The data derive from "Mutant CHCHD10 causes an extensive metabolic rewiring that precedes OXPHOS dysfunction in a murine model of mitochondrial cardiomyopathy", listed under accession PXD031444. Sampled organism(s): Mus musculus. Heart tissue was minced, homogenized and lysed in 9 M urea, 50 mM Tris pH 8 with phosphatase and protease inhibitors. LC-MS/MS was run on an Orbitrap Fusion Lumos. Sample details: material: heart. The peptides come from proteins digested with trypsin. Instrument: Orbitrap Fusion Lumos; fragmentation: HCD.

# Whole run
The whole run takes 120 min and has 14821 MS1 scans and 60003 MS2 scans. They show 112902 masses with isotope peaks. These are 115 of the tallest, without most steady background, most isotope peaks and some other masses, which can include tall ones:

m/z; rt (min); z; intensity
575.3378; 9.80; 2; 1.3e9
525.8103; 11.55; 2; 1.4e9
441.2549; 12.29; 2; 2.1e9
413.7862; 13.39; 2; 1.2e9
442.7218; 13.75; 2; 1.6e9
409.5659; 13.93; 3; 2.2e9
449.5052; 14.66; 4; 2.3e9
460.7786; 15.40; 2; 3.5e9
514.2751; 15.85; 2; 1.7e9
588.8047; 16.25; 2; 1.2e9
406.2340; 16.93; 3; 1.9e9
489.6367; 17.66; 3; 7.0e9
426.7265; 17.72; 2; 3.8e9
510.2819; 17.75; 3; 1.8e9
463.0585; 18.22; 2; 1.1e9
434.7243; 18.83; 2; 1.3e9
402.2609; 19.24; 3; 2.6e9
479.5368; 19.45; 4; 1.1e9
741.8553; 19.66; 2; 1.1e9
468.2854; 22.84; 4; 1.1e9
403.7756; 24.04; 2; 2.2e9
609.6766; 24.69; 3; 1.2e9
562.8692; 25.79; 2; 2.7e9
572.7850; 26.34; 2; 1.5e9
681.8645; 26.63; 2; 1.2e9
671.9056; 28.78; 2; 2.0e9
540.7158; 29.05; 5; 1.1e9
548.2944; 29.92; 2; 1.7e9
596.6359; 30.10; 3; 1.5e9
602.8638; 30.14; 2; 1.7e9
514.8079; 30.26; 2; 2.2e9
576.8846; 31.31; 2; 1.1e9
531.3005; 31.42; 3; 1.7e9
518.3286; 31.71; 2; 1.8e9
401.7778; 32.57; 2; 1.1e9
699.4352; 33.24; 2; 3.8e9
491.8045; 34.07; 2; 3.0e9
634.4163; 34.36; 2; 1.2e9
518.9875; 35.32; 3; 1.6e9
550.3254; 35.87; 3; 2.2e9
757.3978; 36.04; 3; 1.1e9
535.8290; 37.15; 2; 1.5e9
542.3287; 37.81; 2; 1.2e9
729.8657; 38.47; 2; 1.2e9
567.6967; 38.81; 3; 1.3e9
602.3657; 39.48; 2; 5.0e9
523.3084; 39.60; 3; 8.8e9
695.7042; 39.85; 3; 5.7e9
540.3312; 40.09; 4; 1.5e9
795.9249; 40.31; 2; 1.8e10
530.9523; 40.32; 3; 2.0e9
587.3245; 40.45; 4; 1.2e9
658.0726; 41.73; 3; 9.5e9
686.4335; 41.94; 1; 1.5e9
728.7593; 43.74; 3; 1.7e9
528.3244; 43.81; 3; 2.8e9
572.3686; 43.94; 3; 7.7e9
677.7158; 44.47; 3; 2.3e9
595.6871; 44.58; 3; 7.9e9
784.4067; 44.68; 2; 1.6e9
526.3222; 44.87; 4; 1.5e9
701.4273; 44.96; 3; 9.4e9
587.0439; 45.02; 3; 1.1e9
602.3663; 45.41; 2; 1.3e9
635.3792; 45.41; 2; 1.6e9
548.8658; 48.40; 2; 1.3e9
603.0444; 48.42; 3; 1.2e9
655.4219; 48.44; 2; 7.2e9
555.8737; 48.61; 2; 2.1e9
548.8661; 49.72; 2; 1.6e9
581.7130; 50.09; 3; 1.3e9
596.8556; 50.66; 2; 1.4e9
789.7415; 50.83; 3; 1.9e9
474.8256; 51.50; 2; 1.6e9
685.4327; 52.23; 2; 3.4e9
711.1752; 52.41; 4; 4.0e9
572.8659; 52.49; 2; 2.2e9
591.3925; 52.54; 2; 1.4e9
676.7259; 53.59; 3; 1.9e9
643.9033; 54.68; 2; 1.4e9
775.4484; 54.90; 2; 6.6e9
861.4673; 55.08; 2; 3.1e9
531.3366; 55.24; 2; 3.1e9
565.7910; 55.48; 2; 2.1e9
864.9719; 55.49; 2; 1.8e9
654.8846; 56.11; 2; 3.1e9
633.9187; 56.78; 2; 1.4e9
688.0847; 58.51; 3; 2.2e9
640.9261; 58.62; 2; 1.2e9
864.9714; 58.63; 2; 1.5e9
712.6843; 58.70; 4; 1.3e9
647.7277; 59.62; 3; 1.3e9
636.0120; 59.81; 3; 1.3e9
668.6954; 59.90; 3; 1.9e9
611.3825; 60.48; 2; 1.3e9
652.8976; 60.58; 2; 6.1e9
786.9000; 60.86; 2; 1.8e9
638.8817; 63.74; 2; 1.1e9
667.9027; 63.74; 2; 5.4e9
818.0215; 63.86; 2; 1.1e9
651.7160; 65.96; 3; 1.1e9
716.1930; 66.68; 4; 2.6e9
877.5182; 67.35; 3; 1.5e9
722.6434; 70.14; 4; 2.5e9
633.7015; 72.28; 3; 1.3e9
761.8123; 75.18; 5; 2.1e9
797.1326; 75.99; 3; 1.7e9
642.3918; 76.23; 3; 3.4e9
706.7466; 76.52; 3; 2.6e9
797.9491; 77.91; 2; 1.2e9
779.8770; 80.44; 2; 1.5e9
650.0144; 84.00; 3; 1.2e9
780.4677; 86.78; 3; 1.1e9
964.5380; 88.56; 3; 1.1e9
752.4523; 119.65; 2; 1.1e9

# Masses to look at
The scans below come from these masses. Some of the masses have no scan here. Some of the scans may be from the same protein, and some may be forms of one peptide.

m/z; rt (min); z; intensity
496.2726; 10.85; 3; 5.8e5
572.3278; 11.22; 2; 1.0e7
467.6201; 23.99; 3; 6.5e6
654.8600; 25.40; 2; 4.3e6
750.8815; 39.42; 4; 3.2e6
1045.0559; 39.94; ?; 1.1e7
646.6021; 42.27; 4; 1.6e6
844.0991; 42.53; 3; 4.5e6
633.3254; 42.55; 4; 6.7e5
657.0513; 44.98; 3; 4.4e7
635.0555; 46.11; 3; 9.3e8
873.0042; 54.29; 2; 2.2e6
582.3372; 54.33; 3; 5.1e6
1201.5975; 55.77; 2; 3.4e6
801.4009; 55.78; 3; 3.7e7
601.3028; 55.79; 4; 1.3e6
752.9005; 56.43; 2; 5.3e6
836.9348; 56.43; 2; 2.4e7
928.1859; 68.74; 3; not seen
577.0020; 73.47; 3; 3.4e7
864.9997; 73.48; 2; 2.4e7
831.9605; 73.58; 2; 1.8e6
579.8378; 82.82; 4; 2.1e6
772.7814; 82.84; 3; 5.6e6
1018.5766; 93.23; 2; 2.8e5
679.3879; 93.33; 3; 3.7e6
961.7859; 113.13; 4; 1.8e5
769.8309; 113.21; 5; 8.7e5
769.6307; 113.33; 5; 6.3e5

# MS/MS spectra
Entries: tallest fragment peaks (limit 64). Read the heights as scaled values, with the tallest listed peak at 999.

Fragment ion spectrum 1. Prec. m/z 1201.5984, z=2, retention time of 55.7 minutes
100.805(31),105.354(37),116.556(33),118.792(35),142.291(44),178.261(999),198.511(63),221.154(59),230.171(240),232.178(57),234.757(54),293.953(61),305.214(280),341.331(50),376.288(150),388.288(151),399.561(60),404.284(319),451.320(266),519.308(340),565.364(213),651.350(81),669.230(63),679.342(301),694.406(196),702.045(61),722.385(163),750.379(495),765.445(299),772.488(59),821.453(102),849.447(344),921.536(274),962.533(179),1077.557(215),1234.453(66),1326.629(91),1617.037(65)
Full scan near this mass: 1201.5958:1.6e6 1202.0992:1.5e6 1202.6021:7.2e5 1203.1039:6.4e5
Possible peptides: {"(tmtpro)-VDC(cam)AVLDC(cam)EDGVAENK(tmtpro)": 0.99}
Protein: Citramalyl-CoA lyase, mitochondrial (Clybl, Q8R4N0)
Explained peaks: 305.214 is cleaved tag | 376.288 is a1 | 404.284 is b1 | 451.320 is y1 | 519.308 is b2 | 565.364 is y2 | 651.350 is a3 | 679.342 is b3 | 694.406 is y3 | 722.385 is a4 | 750.379 is b4 | 765.445 is y4 | 821.453 is a5 | 849.447 is b5 | 921.536 is y6 | 962.533 is b6 | 1077.557 is b7

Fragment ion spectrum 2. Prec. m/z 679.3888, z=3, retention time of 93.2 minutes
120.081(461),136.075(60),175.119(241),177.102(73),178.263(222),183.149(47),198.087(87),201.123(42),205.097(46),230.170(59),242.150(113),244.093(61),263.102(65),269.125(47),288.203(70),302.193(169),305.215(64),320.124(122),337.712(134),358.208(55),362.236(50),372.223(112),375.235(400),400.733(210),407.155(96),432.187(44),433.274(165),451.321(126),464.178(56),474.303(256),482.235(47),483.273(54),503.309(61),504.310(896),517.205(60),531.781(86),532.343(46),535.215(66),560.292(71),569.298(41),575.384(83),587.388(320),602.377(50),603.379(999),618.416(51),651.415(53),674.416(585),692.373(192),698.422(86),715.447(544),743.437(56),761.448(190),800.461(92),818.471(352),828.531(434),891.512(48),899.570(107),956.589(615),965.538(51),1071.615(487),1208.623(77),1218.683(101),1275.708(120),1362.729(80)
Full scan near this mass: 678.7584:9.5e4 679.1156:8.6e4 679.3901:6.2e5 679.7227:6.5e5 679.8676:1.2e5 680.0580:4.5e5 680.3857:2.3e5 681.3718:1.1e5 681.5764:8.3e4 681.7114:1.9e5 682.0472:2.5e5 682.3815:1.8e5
Possible peptides: {"(tmtpro)-GAAVASGFDGAIQLVSLR": 0.99}
Protein: Agrin (Agrn, A2ASQ1)
Explained peaks: 120.081 is immonium F | 175.119 is y1 | 177.102 is int GF-CO | 201.123 is int SL | 205.097 is int GF | 242.150 is int IQ | 244.093 is int DGA | 263.102 is int FD | 288.203 is y2 | 305.215 is cleaved tag | 320.124 is int GFD | 358.208 is y3-NH3 | 362.236 is b1 | 375.235 is y3 | 407.155 is int SGFD | 433.274 is b2 | 474.303 is y4 | 504.310 is b3 | 575.384 is a4 | 587.388 is y5 | 603.379 is b4 | 674.416 is b5 | 698.422 is y6-NH3 | 715.447 is y6 | 743.437 is b6-H2O | 761.448 is b6 | 800.461 is b7-H2O | 818.471 is b7 | 828.531 is y7 | 899.570 is y8 | 956.589 is y9 | 965.538 is b8 | 1071.615 is y10 | 1208.623 is b11 | 1218.683 is y11 | 1275.708 is y12 | 1362.729 is y13

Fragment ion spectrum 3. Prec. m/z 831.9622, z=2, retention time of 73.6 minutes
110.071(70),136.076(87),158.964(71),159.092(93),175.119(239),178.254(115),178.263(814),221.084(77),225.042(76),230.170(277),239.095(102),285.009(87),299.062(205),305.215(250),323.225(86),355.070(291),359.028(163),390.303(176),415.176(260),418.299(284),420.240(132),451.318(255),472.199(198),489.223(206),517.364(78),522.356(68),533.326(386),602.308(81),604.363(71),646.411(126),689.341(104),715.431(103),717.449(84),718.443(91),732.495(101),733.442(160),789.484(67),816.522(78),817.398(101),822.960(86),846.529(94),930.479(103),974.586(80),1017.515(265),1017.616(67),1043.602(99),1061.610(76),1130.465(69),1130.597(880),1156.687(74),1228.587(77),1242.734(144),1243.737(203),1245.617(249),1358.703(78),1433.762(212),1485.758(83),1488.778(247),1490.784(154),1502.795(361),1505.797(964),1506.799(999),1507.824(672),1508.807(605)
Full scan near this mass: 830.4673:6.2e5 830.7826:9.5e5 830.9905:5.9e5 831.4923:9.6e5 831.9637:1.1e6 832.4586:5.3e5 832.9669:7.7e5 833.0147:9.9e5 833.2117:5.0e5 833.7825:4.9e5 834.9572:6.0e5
Possible peptides: {"(tmtpro)-LDISIQSLGPC(cam)R": 0.99}
Protein: Agrin (Agrn, A2ASQ1)
Explained peaks: 175.119 is y1 | 305.215 is cleaved tag | 390.303 is a1 | 415.176 is y3-NH3 | 418.299 is b1 | 472.199 is y4-NH3 | 489.223 is y4 | 533.326 is b2 | 602.308 is y5 | 646.411 is b3 | 689.341 is y6 | 715.431 is b4-H2O | 733.442 is b4 | 817.398 is y7 | 822.960 is precursor-H2O 2+ | 846.529 is b5 | 930.479 is y8 | 974.586 is b6 | 1017.515 is y9 | 1043.602 is b7-H2O | 1061.610 is b7 | 1130.597 is y10 | 1156.687 is b8-H2O | 1228.587 is y11-NH3 | 1245.617 is y11

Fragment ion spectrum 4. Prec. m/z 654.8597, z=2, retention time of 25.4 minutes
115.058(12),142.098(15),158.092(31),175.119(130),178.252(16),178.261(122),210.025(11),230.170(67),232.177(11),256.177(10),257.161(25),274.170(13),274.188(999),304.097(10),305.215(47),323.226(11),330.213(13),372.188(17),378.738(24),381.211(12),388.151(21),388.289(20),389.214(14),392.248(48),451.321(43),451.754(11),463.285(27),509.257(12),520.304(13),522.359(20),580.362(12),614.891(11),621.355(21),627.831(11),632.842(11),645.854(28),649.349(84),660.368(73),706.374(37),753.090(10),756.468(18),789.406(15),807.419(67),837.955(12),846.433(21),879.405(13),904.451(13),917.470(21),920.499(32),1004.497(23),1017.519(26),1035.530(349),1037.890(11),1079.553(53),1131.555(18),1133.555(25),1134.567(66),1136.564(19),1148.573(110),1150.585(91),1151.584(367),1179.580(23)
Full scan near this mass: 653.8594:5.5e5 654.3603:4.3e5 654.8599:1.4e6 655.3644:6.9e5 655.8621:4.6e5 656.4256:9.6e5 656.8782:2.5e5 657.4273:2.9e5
Possible peptides: {"(tmtpro)-SAGEGTLDVR": 0.99}
Protein: Isoform 2 of Leucine-rich repeat flightless-interacting protein 1 (Lrrfip1, Q3UZ39-2) (or a close relative)
Explained peaks: 158.092 is y1-NH3 | 175.119 is y1 | 256.177 is y2-H2O | 257.161 is y2-NH3 | 274.188 is y2 | 305.215 is cleaved tag | 372.188 is y3-NH3 | 389.214 is y3 | 392.248 is b1 | 463.285 is b2 | 520.304 is b3 | 621.355 is a4 | 645.854 is precursor-H2O 2+ | 649.349 is b4 | 660.368 is y6 | 706.374 is b5 | 789.406 is y7 | 807.419 is b6 | 846.433 is y8 | 917.470 is y9 | 920.499 is b7 | 1017.519 is b8-H2O | 1035.530 is b8

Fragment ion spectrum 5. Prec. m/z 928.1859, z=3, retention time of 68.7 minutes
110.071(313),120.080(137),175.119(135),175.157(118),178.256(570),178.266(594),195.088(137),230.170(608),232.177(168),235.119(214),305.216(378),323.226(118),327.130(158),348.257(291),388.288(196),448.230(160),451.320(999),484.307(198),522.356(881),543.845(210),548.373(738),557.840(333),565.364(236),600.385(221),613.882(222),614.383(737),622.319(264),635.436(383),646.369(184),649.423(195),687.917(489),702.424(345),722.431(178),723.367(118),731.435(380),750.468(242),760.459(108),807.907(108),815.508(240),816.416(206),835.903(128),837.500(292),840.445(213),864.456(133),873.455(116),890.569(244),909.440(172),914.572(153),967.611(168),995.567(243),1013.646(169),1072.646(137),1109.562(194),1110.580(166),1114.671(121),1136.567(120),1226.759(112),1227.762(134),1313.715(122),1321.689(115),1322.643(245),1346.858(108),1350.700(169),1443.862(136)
Possible peptides: {"(tmtpro)-TK(tmtpro)EFLFSPNDSASDIAK(tmtpro)": 0.99}
Protein: Ubiquitin-like protein 3 (Ubl3, Q9Z2M6)
Explained peaks: 120.080 is immonium F | 305.216 is cleaved tag | 327.130 is int PND | 451.320 is y1 | 484.307 is b3 2+ | 522.356 is y2 | 557.840 is b4 2+ | 614.383 is b5 2+ | 635.436 is y3 | 687.917 is b6 2+ | 722.431 is b7-H2O 2+ | 731.435 is b7 2+ | 750.468 is y4 | 837.500 is y5 | 967.611 is b3 | 995.567 is y7 | 1114.671 is b4 | 1227.762 is b5 | 1321.689 is y10

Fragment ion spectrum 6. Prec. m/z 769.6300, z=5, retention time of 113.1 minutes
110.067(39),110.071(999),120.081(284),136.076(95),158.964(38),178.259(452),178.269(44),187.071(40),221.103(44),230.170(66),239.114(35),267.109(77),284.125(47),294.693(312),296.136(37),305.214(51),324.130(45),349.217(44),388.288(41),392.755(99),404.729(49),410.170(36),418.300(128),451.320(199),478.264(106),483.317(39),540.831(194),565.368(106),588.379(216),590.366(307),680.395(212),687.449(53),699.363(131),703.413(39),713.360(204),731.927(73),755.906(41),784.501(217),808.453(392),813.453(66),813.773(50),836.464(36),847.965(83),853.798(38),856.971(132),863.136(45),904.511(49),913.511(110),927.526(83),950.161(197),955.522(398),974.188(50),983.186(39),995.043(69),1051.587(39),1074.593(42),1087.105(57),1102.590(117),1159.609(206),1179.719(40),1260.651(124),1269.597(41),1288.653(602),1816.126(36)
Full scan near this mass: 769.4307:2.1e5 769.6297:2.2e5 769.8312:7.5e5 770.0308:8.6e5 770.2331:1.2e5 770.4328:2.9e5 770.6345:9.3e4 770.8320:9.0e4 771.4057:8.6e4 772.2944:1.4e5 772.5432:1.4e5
Possible peptides: {"(tmtpro)-DLK(tmtpro)DVPEGYSLYLAHEFFDVLPVHK(tmtpro)": 0.99}
Protein: Protein arginine methyltransferase NDUFAF7, mitochondrial (Ndufaf7, Q9CWG8)
Explained peaks: 110.071 is immonium H | 120.081 is immonium F | 136.076 is immonium Y | 187.071 is int EG | 239.114 is int HE-CO | 267.109 is int HE | 284.125 is int PEG | 294.693 is y2 2+ | 305.214 is cleaved tag | 392.755 is y4 2+ | 410.170 is int FFD | 451.320 is y1 | 483.317 is b3 2+ | 540.831 is b4 2+ | 588.379 is y2 | 590.366 is b5 2+ | 687.449 is y3 | 703.413 is b7 2+ | 731.927 is b8 2+ | 784.501 is y4 | 813.453 is b9 2+ | 813.773 is b16 3+ | 836.464 is y11 2+ | 847.965 is b10-H2O 2+ | 856.971 is b10 2+ | 904.511 is b11-H2O 2+ | 913.511 is b11 2+ | 950.161 is b19 3+ | 983.186 is b20 3+ | 995.043 is b12 2+ | 1051.587 is b13 2+ | 1087.105 is b14 2+ | 1179.719 is b5

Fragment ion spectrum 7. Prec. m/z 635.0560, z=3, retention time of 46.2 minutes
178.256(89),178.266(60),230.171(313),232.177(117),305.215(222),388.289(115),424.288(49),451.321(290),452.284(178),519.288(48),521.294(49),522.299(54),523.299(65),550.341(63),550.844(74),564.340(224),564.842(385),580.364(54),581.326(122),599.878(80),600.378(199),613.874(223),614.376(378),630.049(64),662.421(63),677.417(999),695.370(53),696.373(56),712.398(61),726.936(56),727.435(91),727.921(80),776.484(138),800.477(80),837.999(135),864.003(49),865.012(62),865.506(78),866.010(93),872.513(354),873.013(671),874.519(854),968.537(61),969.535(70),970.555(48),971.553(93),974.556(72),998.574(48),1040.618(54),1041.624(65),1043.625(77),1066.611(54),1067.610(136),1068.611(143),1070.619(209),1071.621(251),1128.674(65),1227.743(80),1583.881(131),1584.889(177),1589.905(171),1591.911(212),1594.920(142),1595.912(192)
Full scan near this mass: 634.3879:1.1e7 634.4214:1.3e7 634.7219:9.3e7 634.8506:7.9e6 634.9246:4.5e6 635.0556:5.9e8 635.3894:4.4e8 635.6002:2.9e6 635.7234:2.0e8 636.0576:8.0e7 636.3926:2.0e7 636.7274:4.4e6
Possible peptides: no reliable match

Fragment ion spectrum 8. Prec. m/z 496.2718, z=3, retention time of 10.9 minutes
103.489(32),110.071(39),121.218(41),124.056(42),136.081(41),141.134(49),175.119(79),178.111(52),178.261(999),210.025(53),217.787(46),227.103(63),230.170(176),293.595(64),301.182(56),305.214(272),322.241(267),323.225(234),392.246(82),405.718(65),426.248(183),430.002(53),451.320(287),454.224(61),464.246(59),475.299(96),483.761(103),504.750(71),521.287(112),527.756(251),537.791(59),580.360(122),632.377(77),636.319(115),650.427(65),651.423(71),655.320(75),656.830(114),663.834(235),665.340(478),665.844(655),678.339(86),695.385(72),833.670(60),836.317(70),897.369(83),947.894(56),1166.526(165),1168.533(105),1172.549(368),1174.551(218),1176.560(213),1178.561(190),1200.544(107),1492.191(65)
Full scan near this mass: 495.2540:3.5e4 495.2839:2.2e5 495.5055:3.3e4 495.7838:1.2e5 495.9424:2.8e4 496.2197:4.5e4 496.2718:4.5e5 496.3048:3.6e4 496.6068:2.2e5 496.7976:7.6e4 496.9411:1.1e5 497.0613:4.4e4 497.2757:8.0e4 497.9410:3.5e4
Possible peptides: {"(tmtpro)-SEDRDEK(tmtpro)": 0.90}
Protein: Cell division cycle and apoptosis regulator protein 1 (Ccar1, Q8CH18)
Explained peaks: 305.214 is cleaved tag | 392.246 is b1 | 426.248 is y4 2+ | 451.320 is y1 | 454.224 is b5 2+ | 483.761 is y5 2+ | 521.287 is b2 | 580.360 is y2 | 636.319 is b3 | 695.385 is y3

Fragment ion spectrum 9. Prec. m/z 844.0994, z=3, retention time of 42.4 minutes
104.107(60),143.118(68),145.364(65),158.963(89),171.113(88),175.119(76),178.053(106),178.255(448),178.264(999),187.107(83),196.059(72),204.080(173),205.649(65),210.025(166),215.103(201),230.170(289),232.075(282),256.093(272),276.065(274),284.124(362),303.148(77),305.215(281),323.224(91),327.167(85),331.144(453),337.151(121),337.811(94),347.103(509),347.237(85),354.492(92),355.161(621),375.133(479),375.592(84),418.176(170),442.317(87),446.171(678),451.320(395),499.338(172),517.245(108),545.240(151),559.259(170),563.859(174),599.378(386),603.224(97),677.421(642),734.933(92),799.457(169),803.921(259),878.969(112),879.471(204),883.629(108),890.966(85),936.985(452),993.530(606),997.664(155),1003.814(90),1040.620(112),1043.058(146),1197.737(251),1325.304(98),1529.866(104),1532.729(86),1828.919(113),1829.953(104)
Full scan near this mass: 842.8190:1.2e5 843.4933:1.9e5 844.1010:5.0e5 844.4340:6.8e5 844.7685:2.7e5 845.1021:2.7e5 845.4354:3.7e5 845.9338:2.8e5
Possible peptides: {"VDC(cam)AVLDC(cam)EDGVAENK(tmtpro)K(tmtpro)": 0.99}
Protein: Citramalyl-CoA lyase, mitochondrial (Clybl, Q8R4N0)
Explained peaks: 143.118 is int AV-CO | 171.113 is int AV | 187.107 is a2 | 204.080 is int C(cam)A-CO | 215.103 is b2 | 232.075 is int C(cam)A | 276.065 is int DC(cam) | 305.215 is cleaved tag | 331.144 is int C(cam)AV | 347.103 is int DC(cam)A | 375.133 is b3 | 418.176 is a4 | 442.317 is y2 2+ | 446.171 is b4 | 451.320 is y1 | 499.338 is y3 2+ | 517.245 is a5 | 545.240 is b5 | 563.859 is y4 2+ | 599.378 is y5 2+ | 677.421 is y7 2+ | 734.933 is y8 2+ | 799.457 is y9 2+ | 879.471 is y10 2+ | 883.629 is y2 | 936.985 is y11 2+ | 993.530 is y12 2+ | 997.664 is y3 | 1043.058 is y13 2+ | 1197.737 is y5

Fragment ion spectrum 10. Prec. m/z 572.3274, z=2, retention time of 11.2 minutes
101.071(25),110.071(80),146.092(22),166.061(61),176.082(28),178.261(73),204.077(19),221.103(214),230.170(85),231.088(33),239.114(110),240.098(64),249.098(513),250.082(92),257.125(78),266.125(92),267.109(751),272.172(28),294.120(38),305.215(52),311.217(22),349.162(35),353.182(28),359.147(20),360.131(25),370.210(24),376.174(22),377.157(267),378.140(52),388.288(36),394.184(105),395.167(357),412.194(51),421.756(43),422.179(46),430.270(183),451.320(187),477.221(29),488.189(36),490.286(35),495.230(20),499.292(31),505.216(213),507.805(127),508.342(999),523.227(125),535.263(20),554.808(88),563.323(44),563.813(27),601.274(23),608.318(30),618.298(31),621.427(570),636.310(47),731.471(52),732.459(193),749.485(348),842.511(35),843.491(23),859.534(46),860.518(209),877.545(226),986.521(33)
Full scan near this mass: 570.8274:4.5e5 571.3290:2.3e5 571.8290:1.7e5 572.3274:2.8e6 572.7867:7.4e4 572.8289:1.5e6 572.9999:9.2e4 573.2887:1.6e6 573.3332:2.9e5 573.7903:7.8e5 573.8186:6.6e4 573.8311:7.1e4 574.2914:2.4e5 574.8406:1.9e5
Possible peptides: {"EHQQLGK(tmtpro)": 0.99}
Protein: Citramalyl-CoA lyase, mitochondrial (Clybl, Q8R4N0)
Explained peaks: 101.071 is immonium Q | 110.071 is immonium H | 239.114 is a2 | 249.098 is b2-H2O | 257.125 is int QQ | 266.125 is int HQ | 267.109 is b2 | 305.215 is cleaved tag | 370.210 is int QQL | 377.157 is b3-H2O | 378.140 is b3-NH3 | 394.184 is int HQQ | 395.167 is b3 | 451.320 is y1 | 495.230 is a4 | 499.292 is y6-NH3 2+ | 505.216 is b4-H2O | 507.805 is y6 2+ | 508.342 is y2 | 523.227 is b4 | 563.323 is precursor-H2O 2+ | 563.813 is precursor-NH3 2+ | 608.318 is a5 | 618.298 is b5-H2O | 621.427 is y3 | 636.310 is b5 | 731.471 is y4-H2O | 732.459 is y4-NH3 | 749.485 is y4 | 860.518 is y5-NH3 | 877.545 is y5

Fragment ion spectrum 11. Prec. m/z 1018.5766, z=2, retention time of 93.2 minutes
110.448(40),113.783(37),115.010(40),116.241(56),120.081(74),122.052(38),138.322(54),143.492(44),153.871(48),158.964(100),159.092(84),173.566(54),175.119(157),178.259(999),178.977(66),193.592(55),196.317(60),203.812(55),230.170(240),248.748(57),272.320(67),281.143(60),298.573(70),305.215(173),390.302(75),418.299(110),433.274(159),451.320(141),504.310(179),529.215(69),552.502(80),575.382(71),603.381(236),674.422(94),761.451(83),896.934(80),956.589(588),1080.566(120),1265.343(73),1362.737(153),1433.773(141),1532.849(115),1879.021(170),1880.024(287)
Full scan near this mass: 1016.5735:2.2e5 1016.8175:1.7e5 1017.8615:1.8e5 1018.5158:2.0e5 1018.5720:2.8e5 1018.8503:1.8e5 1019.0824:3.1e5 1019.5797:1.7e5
Same neutral mass as scan 2, in a different charge state and at about the same time. The peaks in common include scan 2's b2, b3, b4, b5, b6, y1, y9 and y13.
Possible peptides: {"(tmtpro)-GAAVASGFDGAIQLVSLR": 0.90}
Protein: Agrin (Agrn, A2ASQ1)
Explained peaks: 120.081 is immonium F | 175.119 is y1 | 305.215 is cleaved tag | 433.274 is b2 | 504.310 is b3 | 575.382 is a4 | 603.381 is b4 | 674.422 is b5 | 761.451 is b6 | 956.589 is y9 | 1080.566 is b9 | 1362.737 is y13 | 1433.773 is y14 | 1532.849 is y15

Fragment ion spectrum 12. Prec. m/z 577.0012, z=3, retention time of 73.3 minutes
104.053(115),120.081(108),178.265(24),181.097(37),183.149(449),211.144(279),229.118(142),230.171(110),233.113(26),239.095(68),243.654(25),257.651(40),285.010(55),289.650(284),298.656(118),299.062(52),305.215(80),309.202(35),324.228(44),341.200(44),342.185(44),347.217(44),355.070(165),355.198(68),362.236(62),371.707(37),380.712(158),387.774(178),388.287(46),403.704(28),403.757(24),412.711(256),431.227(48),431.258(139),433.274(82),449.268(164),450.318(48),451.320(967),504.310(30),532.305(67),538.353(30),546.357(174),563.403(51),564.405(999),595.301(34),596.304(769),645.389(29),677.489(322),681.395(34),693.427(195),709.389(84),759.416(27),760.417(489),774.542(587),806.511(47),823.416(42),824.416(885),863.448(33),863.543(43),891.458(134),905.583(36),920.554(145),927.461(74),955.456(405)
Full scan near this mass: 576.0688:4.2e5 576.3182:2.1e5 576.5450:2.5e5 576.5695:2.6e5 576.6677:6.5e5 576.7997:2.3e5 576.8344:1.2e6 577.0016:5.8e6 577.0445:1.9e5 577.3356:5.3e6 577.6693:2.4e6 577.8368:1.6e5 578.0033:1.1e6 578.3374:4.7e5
Possible peptides: {"(tmtpro)-GSM(ox)IDMPLLK(tmtpro)": 0.99}
Protein: Citramalyl-CoA lyase, mitochondrial (Clybl, Q8R4N0)
Explained peaks: 104.053 is immonium M | 183.149 is int PL-CO | 211.144 is int PL | 229.118 is int ID | 305.215 is cleaved tag | 324.228 is int PLL | 342.185 is int MPL | 362.236 is b1 | 387.774 is y4 2+ | 431.258 is b2-H2O | 449.268 is b2 | 451.320 is y1 | 532.305 is b3-CH4SO | 564.405 is y2 | 596.304 is b3 | 645.389 is b4-CH4SO | 677.489 is y3 | 681.395 is a4 | 709.389 is b4 | 760.417 is b5-CH4SO | 774.542 is y4 | 824.416 is b5 | 891.458 is b6-CH4SO | 905.583 is y5 | 927.461 is a6 | 955.456 is b6

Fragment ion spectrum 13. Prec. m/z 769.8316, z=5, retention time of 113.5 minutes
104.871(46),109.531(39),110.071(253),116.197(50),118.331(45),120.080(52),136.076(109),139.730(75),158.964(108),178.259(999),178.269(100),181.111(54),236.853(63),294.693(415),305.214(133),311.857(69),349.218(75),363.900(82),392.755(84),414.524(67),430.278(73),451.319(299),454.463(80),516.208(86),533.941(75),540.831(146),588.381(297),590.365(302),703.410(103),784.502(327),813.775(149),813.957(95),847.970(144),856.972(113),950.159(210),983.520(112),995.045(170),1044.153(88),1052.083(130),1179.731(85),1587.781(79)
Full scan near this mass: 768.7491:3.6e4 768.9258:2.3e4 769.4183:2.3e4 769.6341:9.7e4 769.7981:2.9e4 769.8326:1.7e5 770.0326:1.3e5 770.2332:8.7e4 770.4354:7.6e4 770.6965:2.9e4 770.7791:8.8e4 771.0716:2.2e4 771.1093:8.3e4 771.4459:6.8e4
Possible peptides: {"(tmtpro)-DLK(tmtpro)DVPEGYSLYLAHEFFDVLPVHK(tmtpro) selected as M+1": 0.90}
Protein: Protein arginine methyltransferase NDUFAF7, mitochondrial (Ndufaf7, Q9CWG8)
Explained peaks: 110.071 is immonium H | 120.080 is immonium F | 136.076 is immonium Y | 294.693 is y2 2+ | 305.214 is cleaved tag | 392.755 is y4 2+ | 451.319 is y1 | 540.831 is b4 2+ | 588.381 is y2 | 590.365 is b5 2+ | 703.410 is b7 2+ | 784.502 is y4 | 813.775 is b16 3+ | 847.970 is b10-H2O 2+ | 856.972 is b10 2+ | 950.159 is b19 3+ | 995.045 is b12 2+ | 1179.731 is b5

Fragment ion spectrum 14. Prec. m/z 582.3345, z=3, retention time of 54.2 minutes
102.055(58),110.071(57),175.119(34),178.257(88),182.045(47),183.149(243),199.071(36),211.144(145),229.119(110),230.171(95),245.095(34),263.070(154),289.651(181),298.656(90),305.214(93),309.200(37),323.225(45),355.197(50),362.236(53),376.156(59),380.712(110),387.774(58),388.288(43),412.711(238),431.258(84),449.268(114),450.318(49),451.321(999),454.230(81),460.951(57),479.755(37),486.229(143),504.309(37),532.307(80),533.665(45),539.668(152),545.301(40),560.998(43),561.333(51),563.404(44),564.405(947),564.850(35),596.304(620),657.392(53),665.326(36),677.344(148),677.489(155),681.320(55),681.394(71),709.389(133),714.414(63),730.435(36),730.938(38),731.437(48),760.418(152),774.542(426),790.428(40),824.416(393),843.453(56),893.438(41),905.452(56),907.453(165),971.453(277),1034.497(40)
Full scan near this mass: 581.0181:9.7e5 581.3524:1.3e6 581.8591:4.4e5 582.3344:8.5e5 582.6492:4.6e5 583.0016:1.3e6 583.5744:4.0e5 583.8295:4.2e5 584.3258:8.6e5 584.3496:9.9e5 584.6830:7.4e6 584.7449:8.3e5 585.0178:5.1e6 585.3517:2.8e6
Against scan 12, this peptide measures about 16.00 Da heavier. The peaks in common include scan 12's b3, b4, b5, y1, y2, y3, y4 and y4 2+. Shifted by that mass: scan 12's b6 to 971.453.
Possible peptides: {"(tmtpro)-GSM(ox)IDM(ox)PLLK(tmtpro)": 0.99}
Protein: Citramalyl-CoA lyase, mitochondrial (Clybl, Q8R4N0)
Explained peaks: 183.149 is int PL-CO | 211.144 is int PL | 229.119 is int ID | 245.095 is int M(ox)P | 263.070 is int DM(ox) | 305.214 is cleaved tag | 362.236 is b1 | 376.156 is int M(ox)ID | 387.774 is y4 2+ | 431.258 is b2-H2O | 449.268 is b2 | 451.321 is y1 | 532.307 is b3-CH4SO | 560.998 is precursor-CH4SO 3+ | 561.333 is precursor-CH4SO 3+ isotope | 564.405 is y2 | 596.304 is b3 | 677.489 is y3 | 681.394 is a4 | 709.389 is b4 | 760.418 is b5-CH4SO | 774.542 is y4 | 824.416 is b5 | 907.453 is b6-CH4SO | 971.453 is b6

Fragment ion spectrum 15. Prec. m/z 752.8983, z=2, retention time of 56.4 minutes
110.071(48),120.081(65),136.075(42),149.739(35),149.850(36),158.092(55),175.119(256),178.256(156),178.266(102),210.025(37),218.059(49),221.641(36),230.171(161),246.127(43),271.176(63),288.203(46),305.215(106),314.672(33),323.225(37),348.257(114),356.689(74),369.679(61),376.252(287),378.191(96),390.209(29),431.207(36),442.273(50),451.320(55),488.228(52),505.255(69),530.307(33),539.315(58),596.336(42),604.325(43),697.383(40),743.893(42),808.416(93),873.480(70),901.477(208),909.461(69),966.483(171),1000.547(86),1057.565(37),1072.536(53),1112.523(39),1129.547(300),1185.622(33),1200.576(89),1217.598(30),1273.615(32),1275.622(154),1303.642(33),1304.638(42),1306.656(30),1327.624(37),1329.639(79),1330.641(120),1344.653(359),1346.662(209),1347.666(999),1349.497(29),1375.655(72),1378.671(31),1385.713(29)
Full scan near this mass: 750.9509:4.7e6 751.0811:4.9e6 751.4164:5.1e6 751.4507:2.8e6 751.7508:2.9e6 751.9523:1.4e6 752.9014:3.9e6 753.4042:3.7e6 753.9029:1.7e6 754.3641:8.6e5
Possible peptides: {"(tmtpro)-AYGTGFVGC(cam)LR": 0.99}
Protein: Agrin (Agrn, A2ASQ1)
Explained peaks: 120.081 is immonium F | 136.075 is immonium Y | 158.092 is y1-NH3 | 175.119 is y1 | 271.176 is y2-NH3 | 288.203 is y2 | 305.215 is cleaved tag | 348.257 is a1 | 376.252 is b1 | 431.207 is y3-NH3 | 488.228 is y4-NH3 | 505.255 is y4 | 539.315 is b2 | 596.336 is b3 | 604.325 is y5 | 697.383 is b4 | 743.893 is precursor-H2O 2+ | 808.416 is y7 | 873.480 is a6 | 901.477 is b6 | 909.461 is y8 | 966.483 is y9 | 1000.547 is b7 | 1057.565 is b8 | 1112.523 is y10-NH3 | 1129.547 is y10 | 1217.598 is b9

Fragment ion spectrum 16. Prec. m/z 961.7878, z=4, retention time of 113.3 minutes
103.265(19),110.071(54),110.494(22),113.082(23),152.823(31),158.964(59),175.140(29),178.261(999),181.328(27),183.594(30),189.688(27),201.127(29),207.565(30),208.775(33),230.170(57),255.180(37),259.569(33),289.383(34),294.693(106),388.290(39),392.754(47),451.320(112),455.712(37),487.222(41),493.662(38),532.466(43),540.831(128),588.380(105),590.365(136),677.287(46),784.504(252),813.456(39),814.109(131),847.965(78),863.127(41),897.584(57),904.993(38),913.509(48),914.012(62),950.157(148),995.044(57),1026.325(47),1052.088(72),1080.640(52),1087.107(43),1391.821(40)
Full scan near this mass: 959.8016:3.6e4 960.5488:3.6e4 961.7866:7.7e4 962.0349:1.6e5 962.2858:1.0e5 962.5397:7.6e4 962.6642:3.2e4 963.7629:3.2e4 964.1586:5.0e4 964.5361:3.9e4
Same neutral mass as scan 6, in a different charge state and at about the same time. Shared peaks include scan 6's b12 2+, b14 2+, b19 3+, y1, y2, y2 2+, y4 and y4 2+.
Possible peptides: {"(tmtpro)-DLK(tmtpro)DVPEGYSLYLAHEFFDVLPVHK(tmtpro)": 0.90}
Protein: Protein arginine methyltransferase NDUFAF7, mitochondrial (Ndufaf7, Q9CWG8)
Explained peaks: 110.071 is immonium H | 294.693 is y2 2+ | 392.754 is y4 2+ | 451.320 is y1 | 540.831 is b4 2+ | 588.380 is y2 | 590.365 is b5 2+ | 784.504 is y4 | 813.456 is b9 2+ | 847.965 is b10-H2O 2+ | 897.584 is y5 | 904.993 is b11-NH3 2+ | 913.509 is b11 2+ | 914.012 is b11 2+ isotope | 950.157 is b19 3+ | 995.044 is b12 2+ | 1087.107 is b14 2+

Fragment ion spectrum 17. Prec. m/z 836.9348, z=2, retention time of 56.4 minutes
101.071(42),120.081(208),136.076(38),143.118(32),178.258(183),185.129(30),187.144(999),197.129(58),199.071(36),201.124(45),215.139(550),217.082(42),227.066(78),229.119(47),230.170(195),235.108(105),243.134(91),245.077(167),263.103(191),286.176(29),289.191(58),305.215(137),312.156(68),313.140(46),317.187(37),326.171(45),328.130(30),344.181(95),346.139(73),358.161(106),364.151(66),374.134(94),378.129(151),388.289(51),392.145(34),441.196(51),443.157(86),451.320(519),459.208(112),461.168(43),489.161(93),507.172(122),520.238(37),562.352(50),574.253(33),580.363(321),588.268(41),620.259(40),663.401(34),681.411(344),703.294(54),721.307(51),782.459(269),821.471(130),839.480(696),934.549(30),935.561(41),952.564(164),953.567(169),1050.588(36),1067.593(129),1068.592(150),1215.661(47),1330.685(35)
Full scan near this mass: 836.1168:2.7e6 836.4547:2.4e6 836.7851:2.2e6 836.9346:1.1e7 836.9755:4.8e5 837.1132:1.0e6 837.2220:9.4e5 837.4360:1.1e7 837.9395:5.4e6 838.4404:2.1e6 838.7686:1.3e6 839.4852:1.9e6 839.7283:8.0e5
Possible peptides: {"TLEDFDLGTTEK(tmtpro)": 0.99}
Protein: Citramalyl-CoA lyase, mitochondrial (Clybl, Q8R4N0)
Explained peaks: 120.081 is immonium F | 187.144 is a2 | 197.129 is b2-H2O | 201.124 is int DL-CO | 215.139 is b2 | 217.082 is int ED-CO | 227.066 is int ED-H2O | 229.119 is int DL | 235.108 is int DF-CO | 243.134 is int LE | 245.077 is int ED | 263.103 is int DF | 305.215 is cleaved tag | 326.171 is b3-H2O | 344.181 is b3 | 358.161 is int LED | 374.134 is int EDF-H2O | 378.129 is int DFD | 392.145 is int EDF | 441.196 is b4-H2O | 451.320 is y1 | 459.208 is b4 | 507.172 is int EDFD | 562.352 is y2-H2O | 580.363 is y2 | 588.268 is b5-H2O | 663.401 is y3-H2O | 681.411 is y3 | 703.294 is b6-H2O | 721.307 is b6 | 782.459 is y4 | 821.471 is y5-H2O | 839.480 is y5 | 934.549 is y6-H2O | 952.564 is y6 | 953.567 is y6 isotope | 1067.593 is y7 | 1068.592 is y7 isotope

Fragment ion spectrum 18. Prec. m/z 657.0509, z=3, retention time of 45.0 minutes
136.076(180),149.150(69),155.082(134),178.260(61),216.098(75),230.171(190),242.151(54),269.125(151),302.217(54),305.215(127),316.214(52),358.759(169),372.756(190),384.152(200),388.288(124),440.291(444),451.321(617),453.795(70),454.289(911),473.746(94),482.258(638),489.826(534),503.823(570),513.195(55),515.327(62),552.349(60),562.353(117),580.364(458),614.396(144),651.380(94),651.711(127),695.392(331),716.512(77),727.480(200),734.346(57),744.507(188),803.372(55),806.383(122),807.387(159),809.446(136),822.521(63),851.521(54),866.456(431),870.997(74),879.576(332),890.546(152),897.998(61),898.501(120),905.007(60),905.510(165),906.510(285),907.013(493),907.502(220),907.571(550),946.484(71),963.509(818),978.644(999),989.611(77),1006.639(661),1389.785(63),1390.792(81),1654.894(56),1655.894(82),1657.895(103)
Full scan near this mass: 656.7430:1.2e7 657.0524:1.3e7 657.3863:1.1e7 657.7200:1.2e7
Possible peptides: {"(tmtpro)-RAVLYVPGNDEK(tmtpro)": 0.99}
Protein: Citramalyl-CoA lyase, mitochondrial (Clybl, Q8R4N0)
Explained peaks: 136.076 is immonium Y | 155.082 is int PG | 269.125 is int PGN | 305.215 is cleaved tag | 316.214 is b3 2+ | 372.756 is b4 2+ | 384.152 is int PGND | 451.321 is y1 | 454.289 is b5 2+ | 473.746 is y6-NH3 2+ | 482.258 is y6 2+ | 503.823 is b6 2+ | 513.195 is int PGNDE | 515.327 is b2-NH3 | 552.349 is b7 2+ | 562.353 is y2-H2O | 580.364 is y2 | 614.396 is b3-NH3 | 651.380 is precursor-NH3 3+ | 651.711 is precursor-NH3 3+ isotope | 695.392 is y3 | 716.512 is a4 | 727.480 is b4-NH3 | 744.507 is b4 | 866.456 is y5 | 879.576 is a5 | 890.546 is b5-NH3 | 907.571 is b5 | 946.484 is y6-NH3 | 963.509 is y6 | 978.644 is a6 | 989.611 is b6-NH3 | 1006.639 is b6 | 1389.785 is b10 | 1390.792 is b10 isotope

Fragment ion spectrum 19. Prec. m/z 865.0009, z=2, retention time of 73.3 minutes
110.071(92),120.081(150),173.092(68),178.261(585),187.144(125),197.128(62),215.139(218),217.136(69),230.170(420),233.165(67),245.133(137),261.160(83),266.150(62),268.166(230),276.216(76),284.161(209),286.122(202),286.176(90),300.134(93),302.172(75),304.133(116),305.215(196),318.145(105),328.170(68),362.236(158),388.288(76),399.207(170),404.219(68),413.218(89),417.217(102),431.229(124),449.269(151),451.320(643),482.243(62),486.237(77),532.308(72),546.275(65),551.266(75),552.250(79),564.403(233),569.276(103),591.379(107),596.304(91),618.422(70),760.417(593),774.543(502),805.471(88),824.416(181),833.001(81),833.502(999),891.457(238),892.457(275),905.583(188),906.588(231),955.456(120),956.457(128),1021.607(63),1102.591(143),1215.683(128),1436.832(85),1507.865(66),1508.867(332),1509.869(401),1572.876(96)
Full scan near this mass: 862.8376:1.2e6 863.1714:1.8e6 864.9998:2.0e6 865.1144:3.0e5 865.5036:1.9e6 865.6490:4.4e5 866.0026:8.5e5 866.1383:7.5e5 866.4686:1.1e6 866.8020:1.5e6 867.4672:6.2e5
Same neutral mass as scan 12, at another charge and at about the same time. Shared peaks include scan 12's b2, b3, b5, b6, y1, y2, y4 and y5.
Possible peptides: {"(tmtpro)-GSM(ox)IDMPLLK(tmtpro)": 0.99}
Protein: Citramalyl-CoA lyase, mitochondrial (Clybl, Q8R4N0)
Explained peaks: 305.215 is cleaved tag | 362.236 is b1 | 449.269 is b2 | 451.320 is y1 | 532.308 is b3-CH4SO | 564.403 is y2 | 596.304 is b3 | 760.417 is b5-CH4SO | 774.543 is y4 | 824.416 is b5 | 833.001 is precursor-CH4SO 2+ | 891.457 is b6-CH4SO | 905.583 is y5 | 955.456 is b6 | 956.457 is b6 isotope

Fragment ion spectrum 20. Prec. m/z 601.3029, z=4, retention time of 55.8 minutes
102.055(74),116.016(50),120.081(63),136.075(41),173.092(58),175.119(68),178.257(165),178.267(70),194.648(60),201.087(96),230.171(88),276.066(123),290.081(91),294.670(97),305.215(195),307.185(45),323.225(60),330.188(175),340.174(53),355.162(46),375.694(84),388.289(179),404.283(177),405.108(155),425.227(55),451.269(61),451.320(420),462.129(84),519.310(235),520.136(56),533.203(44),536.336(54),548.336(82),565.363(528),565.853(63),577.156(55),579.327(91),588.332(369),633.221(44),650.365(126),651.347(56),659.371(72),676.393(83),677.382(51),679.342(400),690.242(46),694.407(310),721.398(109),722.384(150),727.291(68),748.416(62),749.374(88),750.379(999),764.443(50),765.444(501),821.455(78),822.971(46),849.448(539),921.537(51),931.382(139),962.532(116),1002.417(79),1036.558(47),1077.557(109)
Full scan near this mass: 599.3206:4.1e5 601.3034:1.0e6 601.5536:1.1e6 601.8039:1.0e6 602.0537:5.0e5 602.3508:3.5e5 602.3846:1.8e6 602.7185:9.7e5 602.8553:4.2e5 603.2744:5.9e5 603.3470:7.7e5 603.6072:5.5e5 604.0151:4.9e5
The same neutral mass as scan 1, in a different charge state and at about the same time. Shared peaks include that scan's b5, b6, b7, y1, y2, y3, y4 and y6.
Possible peptides: {"(tmtpro)-VDC(cam)AVLDC(cam)EDGVAENK(tmtpro)": 0.99}
Protein: Citramalyl-CoA lyase, mitochondrial (Clybl, Q8R4N0)
Explained peaks: 102.055 is immonium E | 173.092 is int AE-CO | 201.087 is int AE | 276.066 is int DC(cam) | 290.081 is int C(cam)E | 305.215 is cleaved tag | 404.283 is b1 | 405.108 is int DC(cam)E | 451.320 is y1 | 462.129 is int C(cam)EDG | 519.310 is b2 | 520.136 is int DC(cam)ED | 548.336 is y2-NH3 | 565.363 is y2 | 651.347 is a3 | 676.393 is y3-H2O | 677.382 is y3-NH3 | 679.342 is b3 | 694.407 is y3 | 722.384 is a4 | 748.416 is y4-NH3 | 750.379 is b4 | 765.444 is y4 | 821.455 is a5 | 849.448 is b5 | 921.537 is y6 | 962.532 is b6 | 1036.558 is y7 | 1077.557 is b7

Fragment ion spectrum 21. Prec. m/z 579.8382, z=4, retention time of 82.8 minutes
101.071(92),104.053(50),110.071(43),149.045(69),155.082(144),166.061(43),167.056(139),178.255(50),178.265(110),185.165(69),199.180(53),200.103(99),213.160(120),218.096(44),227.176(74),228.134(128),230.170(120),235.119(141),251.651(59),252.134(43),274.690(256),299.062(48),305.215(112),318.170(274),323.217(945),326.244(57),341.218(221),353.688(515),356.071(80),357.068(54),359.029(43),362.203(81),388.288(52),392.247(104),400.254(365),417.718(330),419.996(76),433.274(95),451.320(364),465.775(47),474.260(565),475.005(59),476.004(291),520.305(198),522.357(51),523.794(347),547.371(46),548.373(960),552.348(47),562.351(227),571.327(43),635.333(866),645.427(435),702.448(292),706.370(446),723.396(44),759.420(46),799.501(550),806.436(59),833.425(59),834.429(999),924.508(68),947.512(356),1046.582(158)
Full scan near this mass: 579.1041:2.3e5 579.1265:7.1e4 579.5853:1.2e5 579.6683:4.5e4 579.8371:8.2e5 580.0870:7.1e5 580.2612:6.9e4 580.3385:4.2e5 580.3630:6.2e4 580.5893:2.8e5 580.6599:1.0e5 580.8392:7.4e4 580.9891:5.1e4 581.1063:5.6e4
Possible peptides: {"(tmtpro)-SQDAQLVLLNMPGPPK(tmtpro)": 0.99}
Protein: Solute carrier family 12 member 7 (Slc12a7, Q9WVL3)
Explained peaks: 101.071 is immonium Q | 104.053 is immonium M | 155.082 is int PG | 185.165 is int LV-CO | 199.180 is int LL-CO | 200.103 is int AQ | 213.160 is int LV | 227.176 is int LL | 228.134 is int LN | 252.134 is int PGP | 274.690 is y2 2+ | 305.215 is cleaved tag | 323.217 is y3 2+ | 326.244 is int LVL | 341.218 is int QLV | 392.247 is b1 | 400.254 is y5 2+ | 451.320 is y1 | 465.775 is y6 2+ | 520.305 is b2 | 548.373 is y2 | 635.333 is b3 | 645.427 is y3 | 702.448 is y4 | 706.370 is b4 | 799.501 is y5 | 806.436 is a5 | 834.429 is b5 | 947.512 is b6 | 1046.582 is b7

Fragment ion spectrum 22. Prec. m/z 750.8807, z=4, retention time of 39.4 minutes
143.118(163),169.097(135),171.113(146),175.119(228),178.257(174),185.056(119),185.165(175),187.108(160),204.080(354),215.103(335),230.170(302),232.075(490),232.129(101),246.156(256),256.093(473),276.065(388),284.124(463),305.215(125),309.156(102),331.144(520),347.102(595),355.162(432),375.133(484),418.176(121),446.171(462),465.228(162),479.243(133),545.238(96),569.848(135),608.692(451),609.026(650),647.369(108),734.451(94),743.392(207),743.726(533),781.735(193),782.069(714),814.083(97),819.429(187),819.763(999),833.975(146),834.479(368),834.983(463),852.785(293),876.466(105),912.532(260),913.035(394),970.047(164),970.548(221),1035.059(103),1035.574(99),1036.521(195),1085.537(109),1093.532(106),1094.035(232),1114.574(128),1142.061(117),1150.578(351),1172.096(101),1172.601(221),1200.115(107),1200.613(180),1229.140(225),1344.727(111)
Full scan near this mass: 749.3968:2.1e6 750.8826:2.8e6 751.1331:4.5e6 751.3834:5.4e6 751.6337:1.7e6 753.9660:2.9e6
Against scan 9, this peptide measures about 470.22 Da heavier. The peaks in common include scan 9's b2, b3, b4 and b5. Shifted by that mass, divided by the ion's charge: that scan's y3 2+ to 734.451 (y7 2+ here), y7 2+ to 912.532 (y11 2+ here), y8 2+ to 970.047 (y12 2+ here), y10 2+ to 1114.574 (y14 2+ here), y11 2+ to 1172.096 (y15 2+ here).
Possible peptides: {"VDC(cam)AVLDC(cam)EDGVAENK(tmtpro)K(tmtpro)NEAR": 0.99}
Protein: Citramalyl-CoA lyase, mitochondrial (Clybl, Q8R4N0)
Explained peaks: 175.119 is y1 | 187.108 is a2 | 215.103 is b2 | 246.156 is y2 | 305.215 is cleaved tag | 331.144 is int C(cam)AV | 347.102 is int DC(cam)A | 375.133 is b3 | 418.176 is a4 | 446.171 is b4 | 545.238 is b5 | 608.692 is y11 3+ | 609.026 is y11 3+ isotope | 734.451 is y7 2+ | 743.392 is y14 3+ | 743.726 is y14 3+ isotope | 781.735 is y15 3+ | 819.429 is y16 3+ | 912.532 is y11 2+ | 913.035 is y11 2+ isotope | 970.047 is y12 2+ | 970.548 is y12 2+ isotope | 1114.574 is y14 2+ | 1172.096 is y15 2+ | 1172.601 is y15 2+ isotope

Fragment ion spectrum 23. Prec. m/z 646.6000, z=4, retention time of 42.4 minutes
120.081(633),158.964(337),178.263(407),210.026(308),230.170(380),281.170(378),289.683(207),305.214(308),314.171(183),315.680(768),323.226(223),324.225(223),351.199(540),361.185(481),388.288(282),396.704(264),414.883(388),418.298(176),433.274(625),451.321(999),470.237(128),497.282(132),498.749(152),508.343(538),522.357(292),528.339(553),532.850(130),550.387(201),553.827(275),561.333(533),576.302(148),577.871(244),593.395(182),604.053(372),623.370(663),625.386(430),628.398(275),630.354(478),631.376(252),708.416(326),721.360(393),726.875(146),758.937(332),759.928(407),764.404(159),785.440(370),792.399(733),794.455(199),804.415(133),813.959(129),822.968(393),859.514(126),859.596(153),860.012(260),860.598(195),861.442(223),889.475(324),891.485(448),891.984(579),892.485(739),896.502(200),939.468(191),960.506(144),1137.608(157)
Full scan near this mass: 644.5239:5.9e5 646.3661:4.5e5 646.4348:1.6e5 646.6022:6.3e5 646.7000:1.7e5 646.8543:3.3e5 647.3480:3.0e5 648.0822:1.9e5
Possible peptides: {"(tmtpro)-GAQC(cam)AFGATC(cam)TVK(tmtpro)N(deam)GK(tmtpro)": 0.99}
Protein: Agrin (Agrn, A2ASQ1)
Explained peaks: 120.081 is immonium F | 305.214 is cleaved tag | 433.274 is b2 | 451.321 is y1 | 508.343 is y2 | 528.339 is y4 2+ | 561.333 is b3 | 577.871 is y5 2+ | 623.370 is y3 | 628.398 is y6 2+ | 708.416 is y7 2+ | 721.360 is b4 | 758.937 is y8 2+ | 764.404 is a5 | 792.399 is b5 | 794.455 is y9 2+ | 813.959 is y10-H2O 2+ | 822.968 is y10 2+ | 896.502 is y11 2+ | 939.468 is b6

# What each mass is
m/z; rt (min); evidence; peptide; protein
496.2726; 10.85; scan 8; (tmtpro)-SEDRDEK(tmtpro); Ccar1
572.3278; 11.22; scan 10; EHQQLGK(tmtpro); Clybl
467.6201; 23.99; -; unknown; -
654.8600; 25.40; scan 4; (tmtpro)-SAGEGTLDVR; Lrrfip1 (or a close relative)
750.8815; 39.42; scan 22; VDC(cam)AVLDC(cam)EDGVAENK(tmtpro)K(tmtpro)NEAR; Clybl
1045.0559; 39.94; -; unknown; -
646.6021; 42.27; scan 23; (tmtpro)-GAQC(cam)AFGATC(cam)TVK(tmtpro)N(deam)GK(tmtpro); Agrn
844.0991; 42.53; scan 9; VDC(cam)AVLDC(cam)EDGVAENK(tmtpro)K(tmtpro); Clybl
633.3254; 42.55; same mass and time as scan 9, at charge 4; VDC(cam)AVLDC(cam)EDGVAENK(tmtpro)K(tmtpro); Clybl
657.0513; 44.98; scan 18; (tmtpro)-RAVLYVPGNDEK(tmtpro); Clybl
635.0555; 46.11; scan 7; unknown; -
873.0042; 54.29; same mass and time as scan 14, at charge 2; (tmtpro)-GSM(ox)IDM(ox)PLLK(tmtpro); Clybl
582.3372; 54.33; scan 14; (tmtpro)-GSM(ox)IDM(ox)PLLK(tmtpro); Clybl
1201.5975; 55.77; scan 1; (tmtpro)-VDC(cam)AVLDC(cam)EDGVAENK(tmtpro); Clybl
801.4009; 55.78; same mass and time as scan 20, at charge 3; (tmtpro)-VDC(cam)AVLDC(cam)EDGVAENK(tmtpro); Clybl
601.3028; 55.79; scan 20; (tmtpro)-VDC(cam)AVLDC(cam)EDGVAENK(tmtpro); Clybl
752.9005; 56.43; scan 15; (tmtpro)-AYGTGFVGC(cam)LR; Agrn
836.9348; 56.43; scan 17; TLEDFDLGTTEK(tmtpro); Clybl
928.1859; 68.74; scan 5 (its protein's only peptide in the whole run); (tmtpro)-TK(tmtpro)EFLFSPNDSASDIAK(tmtpro); Ubl3 (rests on one peptide)
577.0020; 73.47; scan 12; (tmtpro)-GSM(ox)IDMPLLK(tmtpro); Clybl
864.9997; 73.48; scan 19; (tmtpro)-GSM(ox)IDMPLLK(tmtpro); Clybl
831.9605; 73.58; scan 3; (tmtpro)-LDISIQSLGPC(cam)R; Agrn
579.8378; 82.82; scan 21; (tmtpro)-SQDAQLVLLNMPGPPK(tmtpro); Slc12a7
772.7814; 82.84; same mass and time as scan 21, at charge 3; (tmtpro)-SQDAQLVLLNMPGPPK(tmtpro); Slc12a7
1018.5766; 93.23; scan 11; (tmtpro)-GAAVASGFDGAIQLVSLR; Agrn
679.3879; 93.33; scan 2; (tmtpro)-GAAVASGFDGAIQLVSLR; Agrn
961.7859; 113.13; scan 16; (tmtpro)-DLK(tmtpro)DVPEGYSLYLAHEFFDVLPVHK(tmtpro); Ndufaf7
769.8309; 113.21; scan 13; (tmtpro)-DLK(tmtpro)DVPEGYSLYLAHEFFDVLPVHK(tmtpro) selected as M+1; Ndufaf7
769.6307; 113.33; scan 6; (tmtpro)-DLK(tmtpro)DVPEGYSLYLAHEFFDVLPVHK(tmtpro); Ndufaf7

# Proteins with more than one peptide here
- Scans 1, 9, 10, 12, 14, 17, 18, 19, 20 and 22: 7 peptides of Citramalyl-CoA lyase, mitochondrial (Clybl, Q8R4N0). These scans cover residues 44-55, 65-85, 91-102, 301-307 and 314-323 of its 338 residues.
- Scans 2, 3, 11, 15 and 23: 4 peptides of Agrin (Agrn, A2ASQ1). These scans cover residues 365-380, 854-865, 1663-1680 and 1913-1923 of its 1950 residues.